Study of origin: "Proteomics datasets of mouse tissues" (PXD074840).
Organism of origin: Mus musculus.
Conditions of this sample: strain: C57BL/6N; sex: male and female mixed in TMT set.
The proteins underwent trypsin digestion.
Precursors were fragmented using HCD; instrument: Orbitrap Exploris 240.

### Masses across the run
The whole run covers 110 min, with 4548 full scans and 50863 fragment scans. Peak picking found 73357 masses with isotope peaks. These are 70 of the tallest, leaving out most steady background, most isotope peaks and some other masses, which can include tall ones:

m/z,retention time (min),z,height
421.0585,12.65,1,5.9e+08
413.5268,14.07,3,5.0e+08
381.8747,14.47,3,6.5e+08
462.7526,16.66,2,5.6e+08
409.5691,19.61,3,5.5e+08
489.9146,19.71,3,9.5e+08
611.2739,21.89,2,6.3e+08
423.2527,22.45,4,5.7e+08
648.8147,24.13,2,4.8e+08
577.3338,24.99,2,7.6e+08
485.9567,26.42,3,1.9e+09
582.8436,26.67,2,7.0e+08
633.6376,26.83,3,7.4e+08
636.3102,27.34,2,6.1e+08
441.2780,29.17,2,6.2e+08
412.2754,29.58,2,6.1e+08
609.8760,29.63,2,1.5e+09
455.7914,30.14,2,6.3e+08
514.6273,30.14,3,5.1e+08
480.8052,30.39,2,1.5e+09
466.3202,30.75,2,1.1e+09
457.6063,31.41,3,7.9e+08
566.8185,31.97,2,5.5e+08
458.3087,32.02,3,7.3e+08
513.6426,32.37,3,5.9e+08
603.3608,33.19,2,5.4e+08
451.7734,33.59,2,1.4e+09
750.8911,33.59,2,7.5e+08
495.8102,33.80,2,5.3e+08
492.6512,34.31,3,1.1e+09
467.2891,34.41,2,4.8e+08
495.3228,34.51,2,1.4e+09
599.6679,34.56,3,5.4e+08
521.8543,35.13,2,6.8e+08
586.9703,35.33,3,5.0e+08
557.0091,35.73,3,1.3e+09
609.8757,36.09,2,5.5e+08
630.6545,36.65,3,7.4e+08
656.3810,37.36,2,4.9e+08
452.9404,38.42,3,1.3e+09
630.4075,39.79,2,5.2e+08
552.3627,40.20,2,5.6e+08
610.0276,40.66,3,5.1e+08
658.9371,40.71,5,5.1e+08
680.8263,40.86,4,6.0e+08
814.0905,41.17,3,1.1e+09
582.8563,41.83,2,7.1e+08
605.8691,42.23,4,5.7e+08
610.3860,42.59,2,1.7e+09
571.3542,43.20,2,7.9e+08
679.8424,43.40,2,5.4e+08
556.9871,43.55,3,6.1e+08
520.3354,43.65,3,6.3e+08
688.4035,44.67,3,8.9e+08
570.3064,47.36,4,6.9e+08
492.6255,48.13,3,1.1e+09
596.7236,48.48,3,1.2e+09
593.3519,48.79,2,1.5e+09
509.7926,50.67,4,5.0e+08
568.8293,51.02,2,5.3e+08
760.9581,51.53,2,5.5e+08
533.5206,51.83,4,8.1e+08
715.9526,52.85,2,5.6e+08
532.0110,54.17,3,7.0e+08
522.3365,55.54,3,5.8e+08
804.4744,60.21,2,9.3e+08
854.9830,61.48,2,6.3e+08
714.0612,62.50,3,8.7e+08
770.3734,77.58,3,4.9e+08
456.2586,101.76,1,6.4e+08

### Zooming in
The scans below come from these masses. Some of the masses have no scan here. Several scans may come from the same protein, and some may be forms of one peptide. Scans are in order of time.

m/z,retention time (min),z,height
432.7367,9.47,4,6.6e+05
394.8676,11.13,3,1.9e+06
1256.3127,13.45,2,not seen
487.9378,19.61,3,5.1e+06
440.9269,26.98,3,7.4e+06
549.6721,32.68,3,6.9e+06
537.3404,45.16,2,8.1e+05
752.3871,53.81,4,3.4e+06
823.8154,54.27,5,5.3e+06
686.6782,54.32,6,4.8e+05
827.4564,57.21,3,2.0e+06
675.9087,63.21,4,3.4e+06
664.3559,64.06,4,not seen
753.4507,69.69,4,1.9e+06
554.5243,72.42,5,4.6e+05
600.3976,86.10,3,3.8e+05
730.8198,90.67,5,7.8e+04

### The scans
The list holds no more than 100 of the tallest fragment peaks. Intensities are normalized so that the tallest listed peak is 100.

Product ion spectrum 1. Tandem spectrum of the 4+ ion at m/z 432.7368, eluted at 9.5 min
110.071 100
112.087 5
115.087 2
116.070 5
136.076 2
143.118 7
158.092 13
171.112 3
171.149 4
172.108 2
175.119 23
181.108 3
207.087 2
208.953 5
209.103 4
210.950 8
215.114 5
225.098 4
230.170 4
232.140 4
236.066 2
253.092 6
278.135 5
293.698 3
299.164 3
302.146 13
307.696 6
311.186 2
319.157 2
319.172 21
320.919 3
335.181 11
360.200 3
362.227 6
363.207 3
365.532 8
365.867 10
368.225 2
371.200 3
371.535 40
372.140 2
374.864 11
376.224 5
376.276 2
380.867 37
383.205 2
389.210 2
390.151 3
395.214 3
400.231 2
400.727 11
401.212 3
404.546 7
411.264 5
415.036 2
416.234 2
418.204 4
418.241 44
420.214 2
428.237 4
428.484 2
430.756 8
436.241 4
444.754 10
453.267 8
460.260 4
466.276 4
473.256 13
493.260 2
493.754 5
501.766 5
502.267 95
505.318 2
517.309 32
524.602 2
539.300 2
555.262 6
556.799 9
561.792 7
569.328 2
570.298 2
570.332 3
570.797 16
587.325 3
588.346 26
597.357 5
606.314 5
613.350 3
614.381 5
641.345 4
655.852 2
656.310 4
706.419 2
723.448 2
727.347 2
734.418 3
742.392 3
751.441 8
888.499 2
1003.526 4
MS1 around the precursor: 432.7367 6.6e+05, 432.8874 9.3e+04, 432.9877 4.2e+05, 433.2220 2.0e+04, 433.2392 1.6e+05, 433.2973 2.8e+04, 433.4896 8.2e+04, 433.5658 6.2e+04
Assignment: [TMT6plex]-RVEHHDHAVVSGR
Confidence: very high, 99%
Protein: Apoptosis-inducing factor 1, mitochondrial (Aifm1, Q9Z0X1)
Assigned peaks: 175.119 -> y1, 232.140 -> y2, 319.172 -> y3, 418.241 -> y4, 517.309 -> y5, 588.346 -> y6, 363.207 -> y7^2+, 614.381 -> b3, 307.696 -> b3^2+, 751.441 -> b4, 376.224 -> b4^2+, 888.499 -> b5, 444.754 -> b5^2+, 1003.526 -> b6, 502.267 -> b6^2+, 335.181 -> b6^3+, 570.797 -> b7^2+, 380.867 -> b7^3+, 606.314 -> b8^2+, 404.546 -> b8^3+, 655.852 -> b9^2+, 158.092 -> y1-17, 215.114 -> y2-17, 302.146 -> y3-17, 400.231 -> y4-18, 401.212 -> y4-17, 570.332 -> y6-18, 597.357 -> b3-17, 734.418 -> b4-17, 436.241 -> b5-17^2+, 493.260 -> b6-18^2+, 493.754 -> b6-17^2+, 561.792 -> b7-18^2+, 723.448 -> a4, 428.237 -> p-18^4+, 428.484 -> p-17^4+, 143.118 -> int. AV-28, 171.112 -> int. AV, 181.108 -> int. HA-28, 209.103 -> int. HA, 225.098 -> int. HD-28, 253.092 -> int. HD, 390.151 -> int. HHD, 110.071 -> imm. H, 112.087 -> imm. R-17, 230.170 -> cleaved tag

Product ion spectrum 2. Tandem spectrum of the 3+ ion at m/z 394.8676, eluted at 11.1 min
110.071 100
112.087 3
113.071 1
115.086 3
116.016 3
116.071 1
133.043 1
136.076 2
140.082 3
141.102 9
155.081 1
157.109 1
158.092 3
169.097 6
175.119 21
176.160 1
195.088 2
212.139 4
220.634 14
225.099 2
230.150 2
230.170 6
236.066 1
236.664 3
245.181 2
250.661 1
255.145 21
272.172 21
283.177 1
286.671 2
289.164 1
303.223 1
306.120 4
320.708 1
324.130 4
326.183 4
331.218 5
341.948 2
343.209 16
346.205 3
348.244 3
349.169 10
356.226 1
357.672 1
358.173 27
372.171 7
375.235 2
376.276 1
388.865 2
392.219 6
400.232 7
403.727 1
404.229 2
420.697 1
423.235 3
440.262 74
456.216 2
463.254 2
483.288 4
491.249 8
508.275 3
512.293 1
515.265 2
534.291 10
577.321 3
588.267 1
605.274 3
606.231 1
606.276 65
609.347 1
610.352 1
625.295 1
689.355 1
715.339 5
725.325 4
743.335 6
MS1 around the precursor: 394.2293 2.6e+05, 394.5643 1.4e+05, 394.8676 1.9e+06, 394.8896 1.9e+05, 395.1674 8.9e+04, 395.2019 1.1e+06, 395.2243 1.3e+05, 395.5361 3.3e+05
Assignment: [TMT6plex]-TC[Carbamidomethyl]DHPAPR
Confidence: very high, 99%
Protein: Properdin (Cfp, P11680)
Assigned peaks: 175.119 -> y1, 272.172 -> y2, 343.209 -> y3, 440.262 -> y4, 220.634 -> y4^2+, 577.321 -> y5, 289.164 -> y5^2+, 331.218 -> b1, 491.249 -> b2, 606.276 -> b3, 743.335 -> b4, 372.171 -> b4^2+, 420.697 -> b5^2+, 456.216 -> b6^2+, 157.109 -> y1-18, 158.092 -> y1-17, 255.145 -> y2-17, 326.183 -> y3-17, 423.235 -> y4-17, 588.267 -> b3-18, 725.325 -> b4-18, 303.223 -> a1, 463.254 -> a2, 715.339 -> a4, 388.865 -> p-18^3+, 141.102 -> int. PA-28, 169.097 -> int. PA, 110.071 -> imm. H, 112.087 -> imm. R-17, 133.043 -> imm. C(cam), 230.170 -> cleaved tag

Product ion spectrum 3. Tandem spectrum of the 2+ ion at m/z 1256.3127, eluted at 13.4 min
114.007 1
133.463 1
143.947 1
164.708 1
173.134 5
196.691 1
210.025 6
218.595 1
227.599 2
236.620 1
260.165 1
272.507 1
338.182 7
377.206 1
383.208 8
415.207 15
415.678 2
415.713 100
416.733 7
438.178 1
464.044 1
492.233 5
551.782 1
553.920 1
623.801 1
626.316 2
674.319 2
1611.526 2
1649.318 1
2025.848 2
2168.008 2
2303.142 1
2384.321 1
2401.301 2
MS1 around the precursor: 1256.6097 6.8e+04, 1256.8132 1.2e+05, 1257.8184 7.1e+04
Assignment: no peptide assigned

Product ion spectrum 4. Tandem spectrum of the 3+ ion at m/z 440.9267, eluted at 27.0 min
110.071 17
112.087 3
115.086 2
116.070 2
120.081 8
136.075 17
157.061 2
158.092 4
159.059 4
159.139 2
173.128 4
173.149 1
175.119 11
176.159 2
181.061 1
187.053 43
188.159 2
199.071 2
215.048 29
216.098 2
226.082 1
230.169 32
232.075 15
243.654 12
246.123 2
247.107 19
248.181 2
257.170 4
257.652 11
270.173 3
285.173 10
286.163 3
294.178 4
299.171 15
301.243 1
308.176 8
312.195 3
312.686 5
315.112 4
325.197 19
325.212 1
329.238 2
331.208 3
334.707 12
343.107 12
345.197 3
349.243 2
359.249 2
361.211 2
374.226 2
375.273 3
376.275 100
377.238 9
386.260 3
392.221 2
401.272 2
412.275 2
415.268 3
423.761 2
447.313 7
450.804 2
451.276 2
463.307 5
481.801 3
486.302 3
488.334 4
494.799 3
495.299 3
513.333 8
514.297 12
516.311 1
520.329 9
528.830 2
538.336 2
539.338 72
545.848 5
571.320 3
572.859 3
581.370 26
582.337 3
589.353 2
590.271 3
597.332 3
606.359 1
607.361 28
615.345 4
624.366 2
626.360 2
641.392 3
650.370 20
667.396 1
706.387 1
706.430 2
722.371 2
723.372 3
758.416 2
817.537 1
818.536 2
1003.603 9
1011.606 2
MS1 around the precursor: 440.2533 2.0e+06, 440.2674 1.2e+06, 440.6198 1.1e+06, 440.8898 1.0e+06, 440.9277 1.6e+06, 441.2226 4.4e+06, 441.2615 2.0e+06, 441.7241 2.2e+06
Assignment: [TMT6plex]-FHTVSGSK[TMT6plex]
Confidence: very high, 99%
Protein: Heterogeneous nuclear ribonucleoprotein A/B (Hnrnpab, Q99020)
Assigned peaks: 376.275 -> y1, 463.307 -> y2, 520.329 -> y3, 607.361 -> y4, 706.430 -> y5, 377.238 -> b1, 514.297 -> b2, 257.652 -> b2^2+, 615.345 -> b3, 308.176 -> b3^2+, 359.249 -> y1-17, 589.353 -> y4-18, 597.332 -> b3-18, 299.171 -> b3-18^2+, 392.221 -> b5-18^2+, 349.243 -> a1, 486.302 -> a2, 110.071 -> imm. H, 120.081 -> imm. F, 230.169 -> cleaved tag

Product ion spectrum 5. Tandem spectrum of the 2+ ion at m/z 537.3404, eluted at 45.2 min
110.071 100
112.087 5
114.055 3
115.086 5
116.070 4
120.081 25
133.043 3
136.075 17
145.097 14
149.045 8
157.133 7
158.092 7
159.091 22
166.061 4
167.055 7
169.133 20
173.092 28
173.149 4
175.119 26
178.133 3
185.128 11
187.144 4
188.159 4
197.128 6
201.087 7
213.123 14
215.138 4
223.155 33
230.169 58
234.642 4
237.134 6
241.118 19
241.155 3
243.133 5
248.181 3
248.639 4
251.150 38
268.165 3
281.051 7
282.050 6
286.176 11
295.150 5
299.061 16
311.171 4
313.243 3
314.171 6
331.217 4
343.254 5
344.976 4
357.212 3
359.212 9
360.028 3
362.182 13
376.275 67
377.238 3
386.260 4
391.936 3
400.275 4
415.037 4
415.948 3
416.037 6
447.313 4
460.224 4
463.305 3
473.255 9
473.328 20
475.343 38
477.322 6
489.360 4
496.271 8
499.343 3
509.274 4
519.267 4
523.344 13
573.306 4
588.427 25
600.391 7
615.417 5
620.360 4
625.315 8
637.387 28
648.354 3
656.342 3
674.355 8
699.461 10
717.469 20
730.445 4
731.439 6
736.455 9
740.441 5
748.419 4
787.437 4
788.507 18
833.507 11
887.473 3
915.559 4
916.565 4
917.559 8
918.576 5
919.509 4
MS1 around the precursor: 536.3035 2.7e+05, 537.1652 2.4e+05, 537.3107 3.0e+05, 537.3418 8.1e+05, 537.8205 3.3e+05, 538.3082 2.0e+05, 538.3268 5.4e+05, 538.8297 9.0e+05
Assignment: ALTAEIVK[TMT6plex]
Confidence: very high, 99%
Protein: Lon protease homolog, mitochondrial (Lonp1, Q8CGK3)
Assigned peaks: 376.275 -> y1, 475.343 -> y2, 588.427 -> y3, 717.469 -> y4, 788.507 -> y5, 185.128 -> b2, 286.176 -> b3, 357.212 -> b4, 699.461 -> y4-18, 268.165 -> b3-18, 157.133 -> a2, 314.171 -> int. AEI, 230.169 -> cleaved tag

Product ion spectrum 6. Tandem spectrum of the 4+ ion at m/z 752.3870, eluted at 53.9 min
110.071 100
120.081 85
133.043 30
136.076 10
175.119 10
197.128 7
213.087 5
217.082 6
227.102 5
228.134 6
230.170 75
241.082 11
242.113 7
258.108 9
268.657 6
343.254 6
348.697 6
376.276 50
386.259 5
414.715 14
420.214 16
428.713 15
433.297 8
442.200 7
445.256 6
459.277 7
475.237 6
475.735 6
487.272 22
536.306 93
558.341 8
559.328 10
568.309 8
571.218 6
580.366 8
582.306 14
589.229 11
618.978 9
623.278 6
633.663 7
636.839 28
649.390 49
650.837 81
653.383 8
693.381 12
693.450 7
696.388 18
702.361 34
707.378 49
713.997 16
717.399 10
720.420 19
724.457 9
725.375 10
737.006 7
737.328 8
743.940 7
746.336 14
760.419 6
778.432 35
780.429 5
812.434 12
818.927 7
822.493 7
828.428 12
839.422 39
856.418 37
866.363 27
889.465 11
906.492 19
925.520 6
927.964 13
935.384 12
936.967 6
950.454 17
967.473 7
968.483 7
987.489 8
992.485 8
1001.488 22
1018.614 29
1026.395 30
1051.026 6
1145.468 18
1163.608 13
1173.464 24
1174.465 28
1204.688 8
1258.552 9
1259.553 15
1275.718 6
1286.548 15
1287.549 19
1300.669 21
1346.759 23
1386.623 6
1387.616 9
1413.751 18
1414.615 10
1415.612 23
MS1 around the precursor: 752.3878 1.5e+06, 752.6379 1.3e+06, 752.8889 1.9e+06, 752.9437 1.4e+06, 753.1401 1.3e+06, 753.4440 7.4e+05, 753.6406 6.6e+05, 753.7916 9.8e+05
Assignment: [TMT6plex]-LSEHC[Carbamidomethyl]PPLHIPGSMSEVQELC[Carbamidomethyl]K[TMT6plex]
Confidence: very high, 99%
Protein: Troponin I, fast skeletal muscle (Tnni2, P13412)
Assigned peaks: 376.276 -> y1, 536.306 -> y2, 268.657 -> y2^2+, 649.390 -> y3, 778.432 -> y4, 906.492 -> y5, 343.254 -> b1, 559.328 -> b3, 696.388 -> b4, 348.697 -> b4^2+, 856.418 -> b5, 428.713 -> b5^2+, 1163.608 -> b8, 582.306 -> b8^2+, 1300.669 -> b9, 650.837 -> b9^2+, 1413.751 -> b10, 707.378 -> b10^2+, 936.967 -> b15^2+, 1001.488 -> b16^2+, 1051.026 -> b17^2+, 760.419 -> y4-18, 889.465 -> y5-17, 818.927 -> b13-18^2+, 927.964 -> b15-18^2+, 992.485 -> b16-18^2+, 828.428 -> a5, 217.082 -> int. SE, 228.134 -> int. VQ, 242.113 -> int. PGS, 258.108 -> int. QE, 445.256 -> int. PPLH, 558.341 -> int. PPLHI, 589.229 -> int. PGSMSE, 110.071 -> imm. H, 133.043 -> imm. C(cam), 230.170 -> cleaved tag

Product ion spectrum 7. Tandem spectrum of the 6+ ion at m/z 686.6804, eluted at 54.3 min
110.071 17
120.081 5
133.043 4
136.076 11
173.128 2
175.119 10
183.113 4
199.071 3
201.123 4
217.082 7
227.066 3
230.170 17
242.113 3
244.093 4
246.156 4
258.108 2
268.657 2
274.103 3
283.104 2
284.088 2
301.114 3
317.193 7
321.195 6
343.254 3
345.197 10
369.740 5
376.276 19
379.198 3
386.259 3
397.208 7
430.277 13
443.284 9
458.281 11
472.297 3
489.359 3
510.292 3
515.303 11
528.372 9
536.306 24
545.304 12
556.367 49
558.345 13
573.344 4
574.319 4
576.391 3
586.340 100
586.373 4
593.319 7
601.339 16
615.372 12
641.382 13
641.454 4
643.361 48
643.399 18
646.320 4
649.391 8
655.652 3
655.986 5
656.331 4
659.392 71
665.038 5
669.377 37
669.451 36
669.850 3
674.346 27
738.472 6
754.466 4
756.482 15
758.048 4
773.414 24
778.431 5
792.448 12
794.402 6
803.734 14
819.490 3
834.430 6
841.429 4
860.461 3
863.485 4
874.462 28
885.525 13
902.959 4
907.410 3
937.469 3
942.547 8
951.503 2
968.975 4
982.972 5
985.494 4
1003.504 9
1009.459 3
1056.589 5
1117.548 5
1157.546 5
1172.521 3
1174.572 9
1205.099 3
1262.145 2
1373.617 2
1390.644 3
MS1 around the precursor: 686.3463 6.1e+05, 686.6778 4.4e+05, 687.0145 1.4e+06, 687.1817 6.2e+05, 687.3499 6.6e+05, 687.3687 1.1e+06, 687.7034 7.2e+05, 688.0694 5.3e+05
Against scan 6, the neutral mass is about 1108.52 Da heavier. Shared peaks include scan 6's y1, y2, y2^2+, y3 and y4. Shifted by that mass, divided by the ion's charge: scan 6's b4^2+ to 902.959 (b11^2+ here), b5^2+ to 982.972 (b12^2+ here), b9^2+ to 1205.099 (b16^2+ here).
Assignment: [TMT6plex]-ESEK[TMT6plex]ENYLSEHC[Carbamidomethyl]PPLHIPGSMSEVQELC[Carbamidomethyl]K[TMT6plex]
Confidence: high, 90%
Protein: Troponin I, fast skeletal muscle (Tnni2, P13412)
Assigned peaks: 376.276 -> y1, 536.306 -> y2, 268.657 -> y2^2+, 649.391 -> y3, 778.431 -> y4, 669.850 -> b7^2+, 834.430 -> b10^2+, 902.959 -> b11^2+, 982.972 -> b12^2+, 655.652 -> b12^3+, 758.048 -> b15^3+, 1205.099 -> b16^2+, 803.734 -> b16^3+, 841.429 -> b17^3+, 110.071 -> imm. H, 133.043 -> imm. C(cam), 136.076 -> imm. Y, 230.170 -> cleaved tag, 655.986 -> b12^3+ iso1
Likely interfering peptide: [TMT6plex]-GVGIISEGNETVEDIAAR [z=3] - 175.119 -> y1, 246.156 -> y2, 317.193 -> y3, 386.259 -> b2, 430.277 -> y4, 443.284 -> b3, 545.304 -> y5, 556.367 -> b4, 669.451 -> b5, 674.346 -> y6, 756.482 -> b6, 773.414 -> y7, 874.462 -> y8, 885.525 -> b7, 942.547 -> b8, 1003.504 -> y9, 1056.589 -> b9, 1117.548 -> y10, 1174.572 -> y11, 1390.644 -> y13

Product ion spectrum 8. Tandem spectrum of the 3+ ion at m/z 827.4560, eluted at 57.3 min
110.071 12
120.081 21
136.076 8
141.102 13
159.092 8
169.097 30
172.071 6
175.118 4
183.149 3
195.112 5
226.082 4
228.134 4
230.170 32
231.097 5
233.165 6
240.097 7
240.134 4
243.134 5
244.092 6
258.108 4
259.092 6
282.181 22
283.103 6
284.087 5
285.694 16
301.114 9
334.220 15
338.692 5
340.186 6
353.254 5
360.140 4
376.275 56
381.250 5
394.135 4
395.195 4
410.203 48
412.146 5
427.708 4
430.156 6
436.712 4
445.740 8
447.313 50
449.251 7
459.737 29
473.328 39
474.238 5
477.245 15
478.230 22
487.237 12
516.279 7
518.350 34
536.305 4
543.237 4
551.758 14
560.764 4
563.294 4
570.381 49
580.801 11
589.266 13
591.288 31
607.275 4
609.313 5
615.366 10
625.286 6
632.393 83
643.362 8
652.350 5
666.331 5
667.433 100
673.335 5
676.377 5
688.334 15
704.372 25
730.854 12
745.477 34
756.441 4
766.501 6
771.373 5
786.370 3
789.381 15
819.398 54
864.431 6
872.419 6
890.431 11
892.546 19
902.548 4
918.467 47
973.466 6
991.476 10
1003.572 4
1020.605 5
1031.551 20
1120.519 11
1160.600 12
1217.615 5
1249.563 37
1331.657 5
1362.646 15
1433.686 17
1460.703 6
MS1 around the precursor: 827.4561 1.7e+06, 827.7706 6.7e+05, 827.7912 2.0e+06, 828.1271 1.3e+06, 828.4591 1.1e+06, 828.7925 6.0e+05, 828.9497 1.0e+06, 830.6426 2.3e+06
Assignment: [TMT6plex]-EDDVTTTEELAPALVPPPK[TMT6plex]
Confidence: very high, 99%
Protein: Adiponectin (Adipoq, Q60994)
Assigned peaks: 376.275 -> y1, 473.328 -> y2, 570.381 -> y3, 285.694 -> y3^2+, 667.433 -> y4, 334.220 -> y4^2+, 766.501 -> y5, 474.238 -> b2, 589.266 -> b3, 688.334 -> b4, 789.381 -> b5, 890.431 -> b6, 991.476 -> b7, 1120.519 -> b8, 1249.563 -> b9, 1362.646 -> b10, 1433.686 -> b11, 771.373 -> b5-18, 872.419 -> b6-18, 973.466 -> b7-18, 240.134 -> int. APA, 282.181 -> int. LAP, 360.140 -> int. TEE, 381.250 -> int. PALV, 230.170 -> cleaved tag

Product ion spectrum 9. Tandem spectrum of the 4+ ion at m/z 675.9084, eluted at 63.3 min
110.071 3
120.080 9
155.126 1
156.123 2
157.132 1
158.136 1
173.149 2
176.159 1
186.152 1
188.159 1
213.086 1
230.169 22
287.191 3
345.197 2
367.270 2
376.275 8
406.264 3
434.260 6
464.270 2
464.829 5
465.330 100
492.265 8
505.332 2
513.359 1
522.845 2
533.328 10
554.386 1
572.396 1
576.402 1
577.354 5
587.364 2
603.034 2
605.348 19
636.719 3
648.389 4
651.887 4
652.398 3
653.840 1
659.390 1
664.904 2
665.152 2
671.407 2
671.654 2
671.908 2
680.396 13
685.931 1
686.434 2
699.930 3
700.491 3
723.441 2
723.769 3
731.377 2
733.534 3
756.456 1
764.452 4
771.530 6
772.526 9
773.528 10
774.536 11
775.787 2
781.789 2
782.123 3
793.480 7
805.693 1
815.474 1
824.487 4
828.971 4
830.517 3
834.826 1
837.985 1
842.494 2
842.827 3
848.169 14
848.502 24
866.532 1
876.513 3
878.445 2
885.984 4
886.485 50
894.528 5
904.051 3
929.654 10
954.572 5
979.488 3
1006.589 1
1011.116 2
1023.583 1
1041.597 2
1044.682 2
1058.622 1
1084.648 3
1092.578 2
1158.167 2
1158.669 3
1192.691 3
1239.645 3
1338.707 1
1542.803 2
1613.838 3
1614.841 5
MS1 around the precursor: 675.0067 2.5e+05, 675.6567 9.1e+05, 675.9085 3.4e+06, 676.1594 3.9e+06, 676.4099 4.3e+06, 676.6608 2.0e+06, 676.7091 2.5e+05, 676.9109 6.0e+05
Assignment: [TMT6plex]-GFVFITFK[TMT6plex]EEDPVK[TMT6plex]K[TMT6plex]
Confidence: very high, 99%
Protein: Heterogeneous nuclear ribonucleoprotein A/B (Hnrnpab, Q99020)
Assigned peaks: 376.275 -> y1, 733.534 -> y2, 367.270 -> y2^2+, 929.654 -> y4, 465.330 -> y4^2+, 1044.682 -> y5, 522.845 -> y5^2+, 587.364 -> y6^2+, 651.887 -> y7^2+, 830.517 -> y8^2+, 904.051 -> y9^2+, 603.034 -> y9^3+, 954.572 -> y10^2+, 636.719 -> y10^3+, 1011.116 -> y11^2+, 1084.648 -> y12^2+, 723.441 -> y12^3+, 756.456 -> y13^3+, 287.191 -> b1, 434.260 -> b2, 533.328 -> b3, 680.396 -> b4, 793.480 -> b5, 894.528 -> b6, 1041.597 -> b7, 699.930 -> b8^2+, 764.452 -> b9^2+, 828.971 -> b10^2+, 886.485 -> b11^2+, 775.787 -> b14^3+, 876.513 -> b6-18, 1023.583 -> b7-18, 406.264 -> a2, 505.332 -> a3, 652.398 -> a4, 866.532 -> a6, 671.407 -> p-18^4+, 671.654 -> p-17^4+, 213.086 -> int. DP, 554.386 -> int. PVK[TMT6plex], 731.377 -> int. K[TMT6plex]EED, 120.080 -> imm. F, 230.169 -> cleaved tag, 671.908 -> p-17^4+ iso1, 723.769 -> y12^3+ iso1

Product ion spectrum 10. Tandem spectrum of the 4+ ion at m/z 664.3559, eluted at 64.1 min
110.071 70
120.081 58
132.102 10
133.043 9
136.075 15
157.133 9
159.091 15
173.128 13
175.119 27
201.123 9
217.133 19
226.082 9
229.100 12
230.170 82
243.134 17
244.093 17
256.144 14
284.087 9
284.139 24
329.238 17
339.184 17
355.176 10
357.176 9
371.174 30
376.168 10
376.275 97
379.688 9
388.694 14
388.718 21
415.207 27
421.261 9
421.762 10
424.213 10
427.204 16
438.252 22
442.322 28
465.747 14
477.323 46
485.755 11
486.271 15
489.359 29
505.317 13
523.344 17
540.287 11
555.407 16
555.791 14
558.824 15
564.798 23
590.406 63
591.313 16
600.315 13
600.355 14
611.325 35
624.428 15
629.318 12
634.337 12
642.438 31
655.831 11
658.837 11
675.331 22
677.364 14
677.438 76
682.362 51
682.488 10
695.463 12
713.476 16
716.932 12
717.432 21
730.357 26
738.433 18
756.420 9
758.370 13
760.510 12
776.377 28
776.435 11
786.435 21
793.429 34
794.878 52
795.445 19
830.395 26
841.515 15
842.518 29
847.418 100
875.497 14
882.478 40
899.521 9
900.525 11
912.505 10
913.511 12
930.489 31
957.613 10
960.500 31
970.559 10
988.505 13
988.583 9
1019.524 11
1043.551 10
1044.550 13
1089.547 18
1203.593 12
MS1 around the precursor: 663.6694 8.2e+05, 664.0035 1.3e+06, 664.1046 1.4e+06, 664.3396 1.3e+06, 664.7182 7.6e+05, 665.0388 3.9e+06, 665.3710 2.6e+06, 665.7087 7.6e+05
Assignment: [TMT6plex]-YFHVVIAGPQDSPFEGGTFK[TMT6plex]
Confidence: high, 90%
Protein: Ubiquitin-conjugating enzyme E2 N (Ube2n, P61089)
Assigned peaks: 376.275 -> y1, 523.344 -> y2, 738.433 -> y5, 677.364 -> b3, 339.184 -> b3^2+, 776.435 -> b4, 388.718 -> b4^2+, 875.497 -> b5, 438.252 -> b5^2+, 988.583 -> b6, 558.824 -> b8^2+, 110.071 -> imm. H, 120.081 -> imm. F, 136.075 -> imm. Y, 230.170 -> cleaved tag
Likely interfering peptide: [TMT6plex]-AC[Carbamidomethyl]VDTALENLSTLK[TMT6plex] [z=3] - 489.359 -> y2, 590.406 -> y3, 675.331 -> b4, 677.438 -> y4, 776.377 -> b5, 847.418 -> b6, 960.500 -> b7, 1089.547 -> b8, 1203.593 -> b9

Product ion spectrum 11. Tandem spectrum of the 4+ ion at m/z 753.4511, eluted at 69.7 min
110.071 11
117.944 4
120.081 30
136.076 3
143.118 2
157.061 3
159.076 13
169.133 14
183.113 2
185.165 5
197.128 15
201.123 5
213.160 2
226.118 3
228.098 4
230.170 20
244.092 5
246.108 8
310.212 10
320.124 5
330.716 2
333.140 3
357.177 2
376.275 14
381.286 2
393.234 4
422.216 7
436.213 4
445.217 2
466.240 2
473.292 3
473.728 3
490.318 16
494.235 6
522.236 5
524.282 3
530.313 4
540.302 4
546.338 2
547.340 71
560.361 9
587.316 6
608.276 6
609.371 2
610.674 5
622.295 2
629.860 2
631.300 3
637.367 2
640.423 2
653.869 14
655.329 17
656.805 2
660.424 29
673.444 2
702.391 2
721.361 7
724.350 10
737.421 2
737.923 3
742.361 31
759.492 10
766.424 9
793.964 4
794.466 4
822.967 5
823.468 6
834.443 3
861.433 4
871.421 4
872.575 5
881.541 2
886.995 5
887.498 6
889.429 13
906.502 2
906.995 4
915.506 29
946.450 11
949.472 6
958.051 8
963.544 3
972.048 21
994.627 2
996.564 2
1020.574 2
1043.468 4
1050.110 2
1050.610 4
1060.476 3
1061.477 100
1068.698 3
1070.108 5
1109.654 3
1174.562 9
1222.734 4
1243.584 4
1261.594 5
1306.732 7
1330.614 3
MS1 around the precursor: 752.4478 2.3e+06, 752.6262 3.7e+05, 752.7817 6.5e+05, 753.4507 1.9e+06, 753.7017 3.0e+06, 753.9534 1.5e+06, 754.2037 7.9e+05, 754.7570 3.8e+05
Assignment: NELHNLLDK[TMT6plex]PQLQGIPVLVLGNK[TMT6plex]
Confidence: very high, 99%
Protein: ADP-ribosylation factor-like protein 8B (Arl8b, Q9CQW2) (or a close relative)
Assigned peaks: 376.275 -> y1, 490.318 -> y2, 547.340 -> y3, 660.424 -> y4, 330.716 -> y4^2+, 759.492 -> y5, 872.575 -> y6, 1068.698 -> y8, 244.092 -> b2, 357.177 -> b3, 494.235 -> b4, 608.276 -> b5, 721.361 -> b6, 834.443 -> b7, 949.472 -> b8, 1306.732 -> b9, 653.869 -> b9^2+, 702.391 -> b10^2+, 766.424 -> b11^2+, 822.967 -> b12^2+, 886.995 -> b13^2+, 915.506 -> b14^2+, 610.674 -> b14^3+, 972.048 -> b15^2+, 1020.574 -> b16^2+, 1070.108 -> b17^2+, 473.292 -> y2-17, 530.313 -> y3-17, 906.502 -> b14-18^2+, 906.995 -> b14-17^2+, 963.544 -> b15-17^2+, 466.240 -> a4, 310.212 -> int. IPV, 524.282 -> int. PQLQG, 637.367 -> int. PQLQGI, 110.071 -> imm. H, 230.170 -> cleaved tag, 823.468 -> b12^2+ iso1, 887.498 -> b13^2+ iso1

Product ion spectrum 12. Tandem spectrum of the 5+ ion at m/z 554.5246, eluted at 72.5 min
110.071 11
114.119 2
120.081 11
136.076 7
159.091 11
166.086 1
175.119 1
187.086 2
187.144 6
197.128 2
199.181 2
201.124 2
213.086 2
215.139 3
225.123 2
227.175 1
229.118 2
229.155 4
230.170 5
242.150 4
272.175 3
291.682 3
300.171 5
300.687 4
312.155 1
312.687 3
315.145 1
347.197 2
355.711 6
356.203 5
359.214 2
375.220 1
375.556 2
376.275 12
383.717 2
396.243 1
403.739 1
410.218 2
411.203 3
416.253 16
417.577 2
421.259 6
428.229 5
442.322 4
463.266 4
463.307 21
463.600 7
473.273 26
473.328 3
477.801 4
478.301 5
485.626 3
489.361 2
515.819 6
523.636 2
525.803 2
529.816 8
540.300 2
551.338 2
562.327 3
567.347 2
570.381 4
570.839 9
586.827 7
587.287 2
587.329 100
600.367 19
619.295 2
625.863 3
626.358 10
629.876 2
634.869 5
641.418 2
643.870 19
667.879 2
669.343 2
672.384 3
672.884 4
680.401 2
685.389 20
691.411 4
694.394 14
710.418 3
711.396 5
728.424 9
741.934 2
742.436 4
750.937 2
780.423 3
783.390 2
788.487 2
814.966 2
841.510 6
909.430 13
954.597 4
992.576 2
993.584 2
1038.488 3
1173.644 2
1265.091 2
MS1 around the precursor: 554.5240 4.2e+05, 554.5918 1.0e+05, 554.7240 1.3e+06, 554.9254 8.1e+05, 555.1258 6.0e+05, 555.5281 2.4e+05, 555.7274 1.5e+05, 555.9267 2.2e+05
Assignment: [TMT6plex]-EK[TMT6plex]DNIDITLQWLIQHSK[TMT6plex]
Confidence: very high, 99%
Protein: ADP-ribosylation factor-like protein 8B (Arl8b, Q9CQW2) (or a close relative)
Assigned peaks: 376.275 -> y1, 463.307 -> y2, 600.367 -> y3, 300.687 -> y3^2+, 728.424 -> y4, 841.510 -> y5, 421.259 -> y5^2+, 954.597 -> y6, 477.801 -> y6^2+, 570.839 -> y7^2+, 634.869 -> y8^2+, 691.411 -> y9^2+, 741.934 -> y10^2+, 359.214 -> b1, 416.253 -> b3^2+, 473.273 -> b4^2+, 529.816 -> b5^2+, 1173.644 -> b6, 587.329 -> b6^2+, 643.870 -> b7^2+, 694.394 -> b8^2+, 750.937 -> b9^2+, 814.966 -> b10^2+, 291.682 -> y3-18^2+, 710.418 -> y4-18, 711.396 -> y4-17, 355.711 -> y4-18^2+, 356.203 -> y4-17^2+, 562.327 -> y7-17^2+, 625.863 -> y8-18^2+, 626.358 -> y8-17^2+, 685.389 -> b8-18^2+, 187.144 -> int. IT-28, 197.128 -> int. IT-18, 199.181 -> int. LI-28, 201.124 -> int. ID-28, 215.139 -> int. IT, 227.175 -> int. LI, 229.118 -> int. ID, 242.150 -> int. LQ, 272.175 -> int. WL-28, 300.171 -> int. WL, 315.145 -> int. QW, 428.229 -> int. LQW, 110.071 -> imm. H, 159.091 -> imm. W, 230.170 -> cleaved tag, 478.301 -> y6^2+ iso1, 742.436 -> y10^2+ iso1

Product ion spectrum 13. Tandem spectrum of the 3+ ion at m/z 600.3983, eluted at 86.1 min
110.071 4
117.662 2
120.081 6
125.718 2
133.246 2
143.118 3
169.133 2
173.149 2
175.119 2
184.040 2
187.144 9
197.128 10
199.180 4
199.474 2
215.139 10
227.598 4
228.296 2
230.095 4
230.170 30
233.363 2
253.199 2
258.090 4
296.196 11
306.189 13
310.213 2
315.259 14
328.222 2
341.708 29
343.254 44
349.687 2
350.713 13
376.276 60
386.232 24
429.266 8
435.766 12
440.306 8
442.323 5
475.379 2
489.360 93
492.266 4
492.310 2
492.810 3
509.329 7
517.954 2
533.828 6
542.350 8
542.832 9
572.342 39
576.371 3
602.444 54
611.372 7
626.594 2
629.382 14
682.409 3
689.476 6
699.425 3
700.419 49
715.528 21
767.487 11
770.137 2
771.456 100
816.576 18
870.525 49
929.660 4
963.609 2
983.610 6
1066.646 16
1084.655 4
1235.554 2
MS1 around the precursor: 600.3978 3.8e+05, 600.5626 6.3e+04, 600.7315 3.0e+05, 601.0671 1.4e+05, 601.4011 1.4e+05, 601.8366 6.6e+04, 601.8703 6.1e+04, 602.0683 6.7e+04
Assignment: [TMT6plex]-AQLSAAVLTLLIK[TMT6plex]
Confidence: very high, 99%
Protein: Lon protease homolog, mitochondrial (Lonp1, Q8CGK3)
Assigned peaks: 376.276 -> y1, 489.360 -> y2, 602.444 -> y3, 715.528 -> y4, 816.576 -> y5, 929.660 -> y6, 429.266 -> b2, 542.350 -> b3, 629.382 -> b4, 700.419 -> b5, 771.456 -> b6, 870.525 -> b7, 983.610 -> b8, 1084.655 -> b9, 611.372 -> b4-18, 682.409 -> b5-18, 1066.646 -> b9-18, 187.144 -> int. LT-28, 197.128 -> int. LT-18, 215.139 -> int. LT, 310.213 -> int. LTL-18, 328.222 -> int. LTL, 230.170 -> cleaved tag

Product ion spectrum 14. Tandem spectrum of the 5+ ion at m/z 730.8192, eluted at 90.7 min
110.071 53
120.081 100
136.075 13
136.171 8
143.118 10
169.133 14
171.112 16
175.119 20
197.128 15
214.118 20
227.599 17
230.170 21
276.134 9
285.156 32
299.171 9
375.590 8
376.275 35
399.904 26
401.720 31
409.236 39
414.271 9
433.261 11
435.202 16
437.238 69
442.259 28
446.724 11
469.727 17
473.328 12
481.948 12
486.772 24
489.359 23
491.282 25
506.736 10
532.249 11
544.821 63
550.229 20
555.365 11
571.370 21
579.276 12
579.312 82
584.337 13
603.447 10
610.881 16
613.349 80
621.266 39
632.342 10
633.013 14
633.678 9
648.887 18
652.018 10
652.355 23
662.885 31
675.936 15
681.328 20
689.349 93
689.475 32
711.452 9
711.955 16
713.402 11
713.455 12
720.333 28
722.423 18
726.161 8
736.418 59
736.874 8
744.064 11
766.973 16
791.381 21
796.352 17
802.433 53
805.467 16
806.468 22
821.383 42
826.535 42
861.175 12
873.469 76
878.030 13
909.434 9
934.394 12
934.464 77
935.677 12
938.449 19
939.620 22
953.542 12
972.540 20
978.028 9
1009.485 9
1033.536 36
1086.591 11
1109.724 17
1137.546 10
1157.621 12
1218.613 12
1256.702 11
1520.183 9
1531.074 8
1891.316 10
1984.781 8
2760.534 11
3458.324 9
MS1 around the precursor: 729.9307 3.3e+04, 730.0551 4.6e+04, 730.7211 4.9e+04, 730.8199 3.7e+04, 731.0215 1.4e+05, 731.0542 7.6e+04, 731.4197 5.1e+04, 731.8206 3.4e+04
Assignment: [TMT6plex]-IADSK[TMT6plex]DHVFPVNDGFQALQGIIHSILK[TMT6plex]
Confidence: very high, 99%
Protein: Anthrax toxin receptor 1 (Antxr1, Q9CZ52)
Assigned peaks: 376.275 -> y1, 489.359 -> y2, 689.475 -> y4, 826.535 -> y5, 939.620 -> y6, 1109.724 -> y8, 555.365 -> y8^2+, 675.936 -> y10^2+, 711.452 -> y11^2+, 544.821 -> b6^2+, 613.349 -> b7^2+, 409.236 -> b7^3+, 662.885 -> b8^2+, 442.259 -> b8^3+, 736.418 -> b9^2+, 491.282 -> b9^3+, 633.013 -> b13^3+, 652.018 -> b14^3+, 610.881 -> y9-17^2+, 766.973 -> y12-17^2+, 299.171 -> int. LQG, 110.071 -> imm. H, 120.081 -> imm. F, 230.170 -> cleaved tag

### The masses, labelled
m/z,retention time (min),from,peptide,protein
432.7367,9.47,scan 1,[TMT6plex]-RVEHHDHAVVSGR,Aifm1
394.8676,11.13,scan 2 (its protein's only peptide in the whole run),[TMT6plex]-TC[Carbamidomethyl]DHPAPR,Cfp (rests on one peptide)
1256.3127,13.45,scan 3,unlabelled,-
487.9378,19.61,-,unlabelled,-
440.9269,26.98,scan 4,[TMT6plex]-FHTVSGSK[TMT6plex],Hnrnpab
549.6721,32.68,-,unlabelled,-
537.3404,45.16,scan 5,ALTAEIVK[TMT6plex],Lonp1
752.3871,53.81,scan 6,[TMT6plex]-LSEHC[Carbamidomethyl]PPLHIPGSMSEVQELC[Carbamidomethyl]K[TMT6plex],Tnni2
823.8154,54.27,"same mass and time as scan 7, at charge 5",[TMT6plex]-ESEK[TMT6plex]ENYLSEHC[Carbamidomethyl]PPLHIPGSMSEVQELC[Carbamidomethyl]K[TMT6plex],Tnni2
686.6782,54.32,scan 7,[TMT6plex]-ESEK[TMT6plex]ENYLSEHC[Carbamidomethyl]PPLHIPGSMSEVQELC[Carbamidomethyl]K[TMT6plex],Tnni2
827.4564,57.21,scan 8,[TMT6plex]-EDDVTTTEELAPALVPPPK[TMT6plex],Adipoq
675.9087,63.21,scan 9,[TMT6plex]-GFVFITFK[TMT6plex]EEDPVK[TMT6plex]K[TMT6plex],Hnrnpab
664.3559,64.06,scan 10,[TMT6plex]-YFHVVIAGPQDSPFEGGTFK[TMT6plex],Ube2n
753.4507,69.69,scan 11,NELHNLLDK[TMT6plex]PQLQGIPVLVLGNK[TMT6plex],Arl8b (or a close relative)
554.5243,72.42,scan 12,[TMT6plex]-EK[TMT6plex]DNIDITLQWLIQHSK[TMT6plex],Arl8b (or a close relative)
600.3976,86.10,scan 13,[TMT6plex]-AQLSAAVLTLLIK[TMT6plex],Lonp1
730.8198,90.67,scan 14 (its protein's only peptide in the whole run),[TMT6plex]-IADSK[TMT6plex]DHVFPVNDGFQALQGIIHSILK[TMT6plex],Antxr1 (rests on one peptide)

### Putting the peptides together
- Scans 4 and 9: 2 peptides of Heterogeneous nuclear ribonucleoprotein A/B (Hnrnpab, Q99020). These scans cover residues 201-215 and 221-228 of its 285 residues.
- Scans 5 and 13: 2 peptides of Lon protease homolog, mitochondrial (Lonp1, Q8CGK3). These scans cover residues 280-287 and 678-690 of its 949 residues.
- Scans 6 and 7: 2 peptides of Troponin I, fast skeletal muscle (Tnni2, P13412). These scans cover residues 38-66 of its 182 residues.
- Scans 11 and 12: 2 peptides of ADP-ribosylation factor-like protein 8B (Arl8b, Q9CQW2). These scans cover residues 109-131 and 166-182 of its 186 residues. Each could also come from a close relative.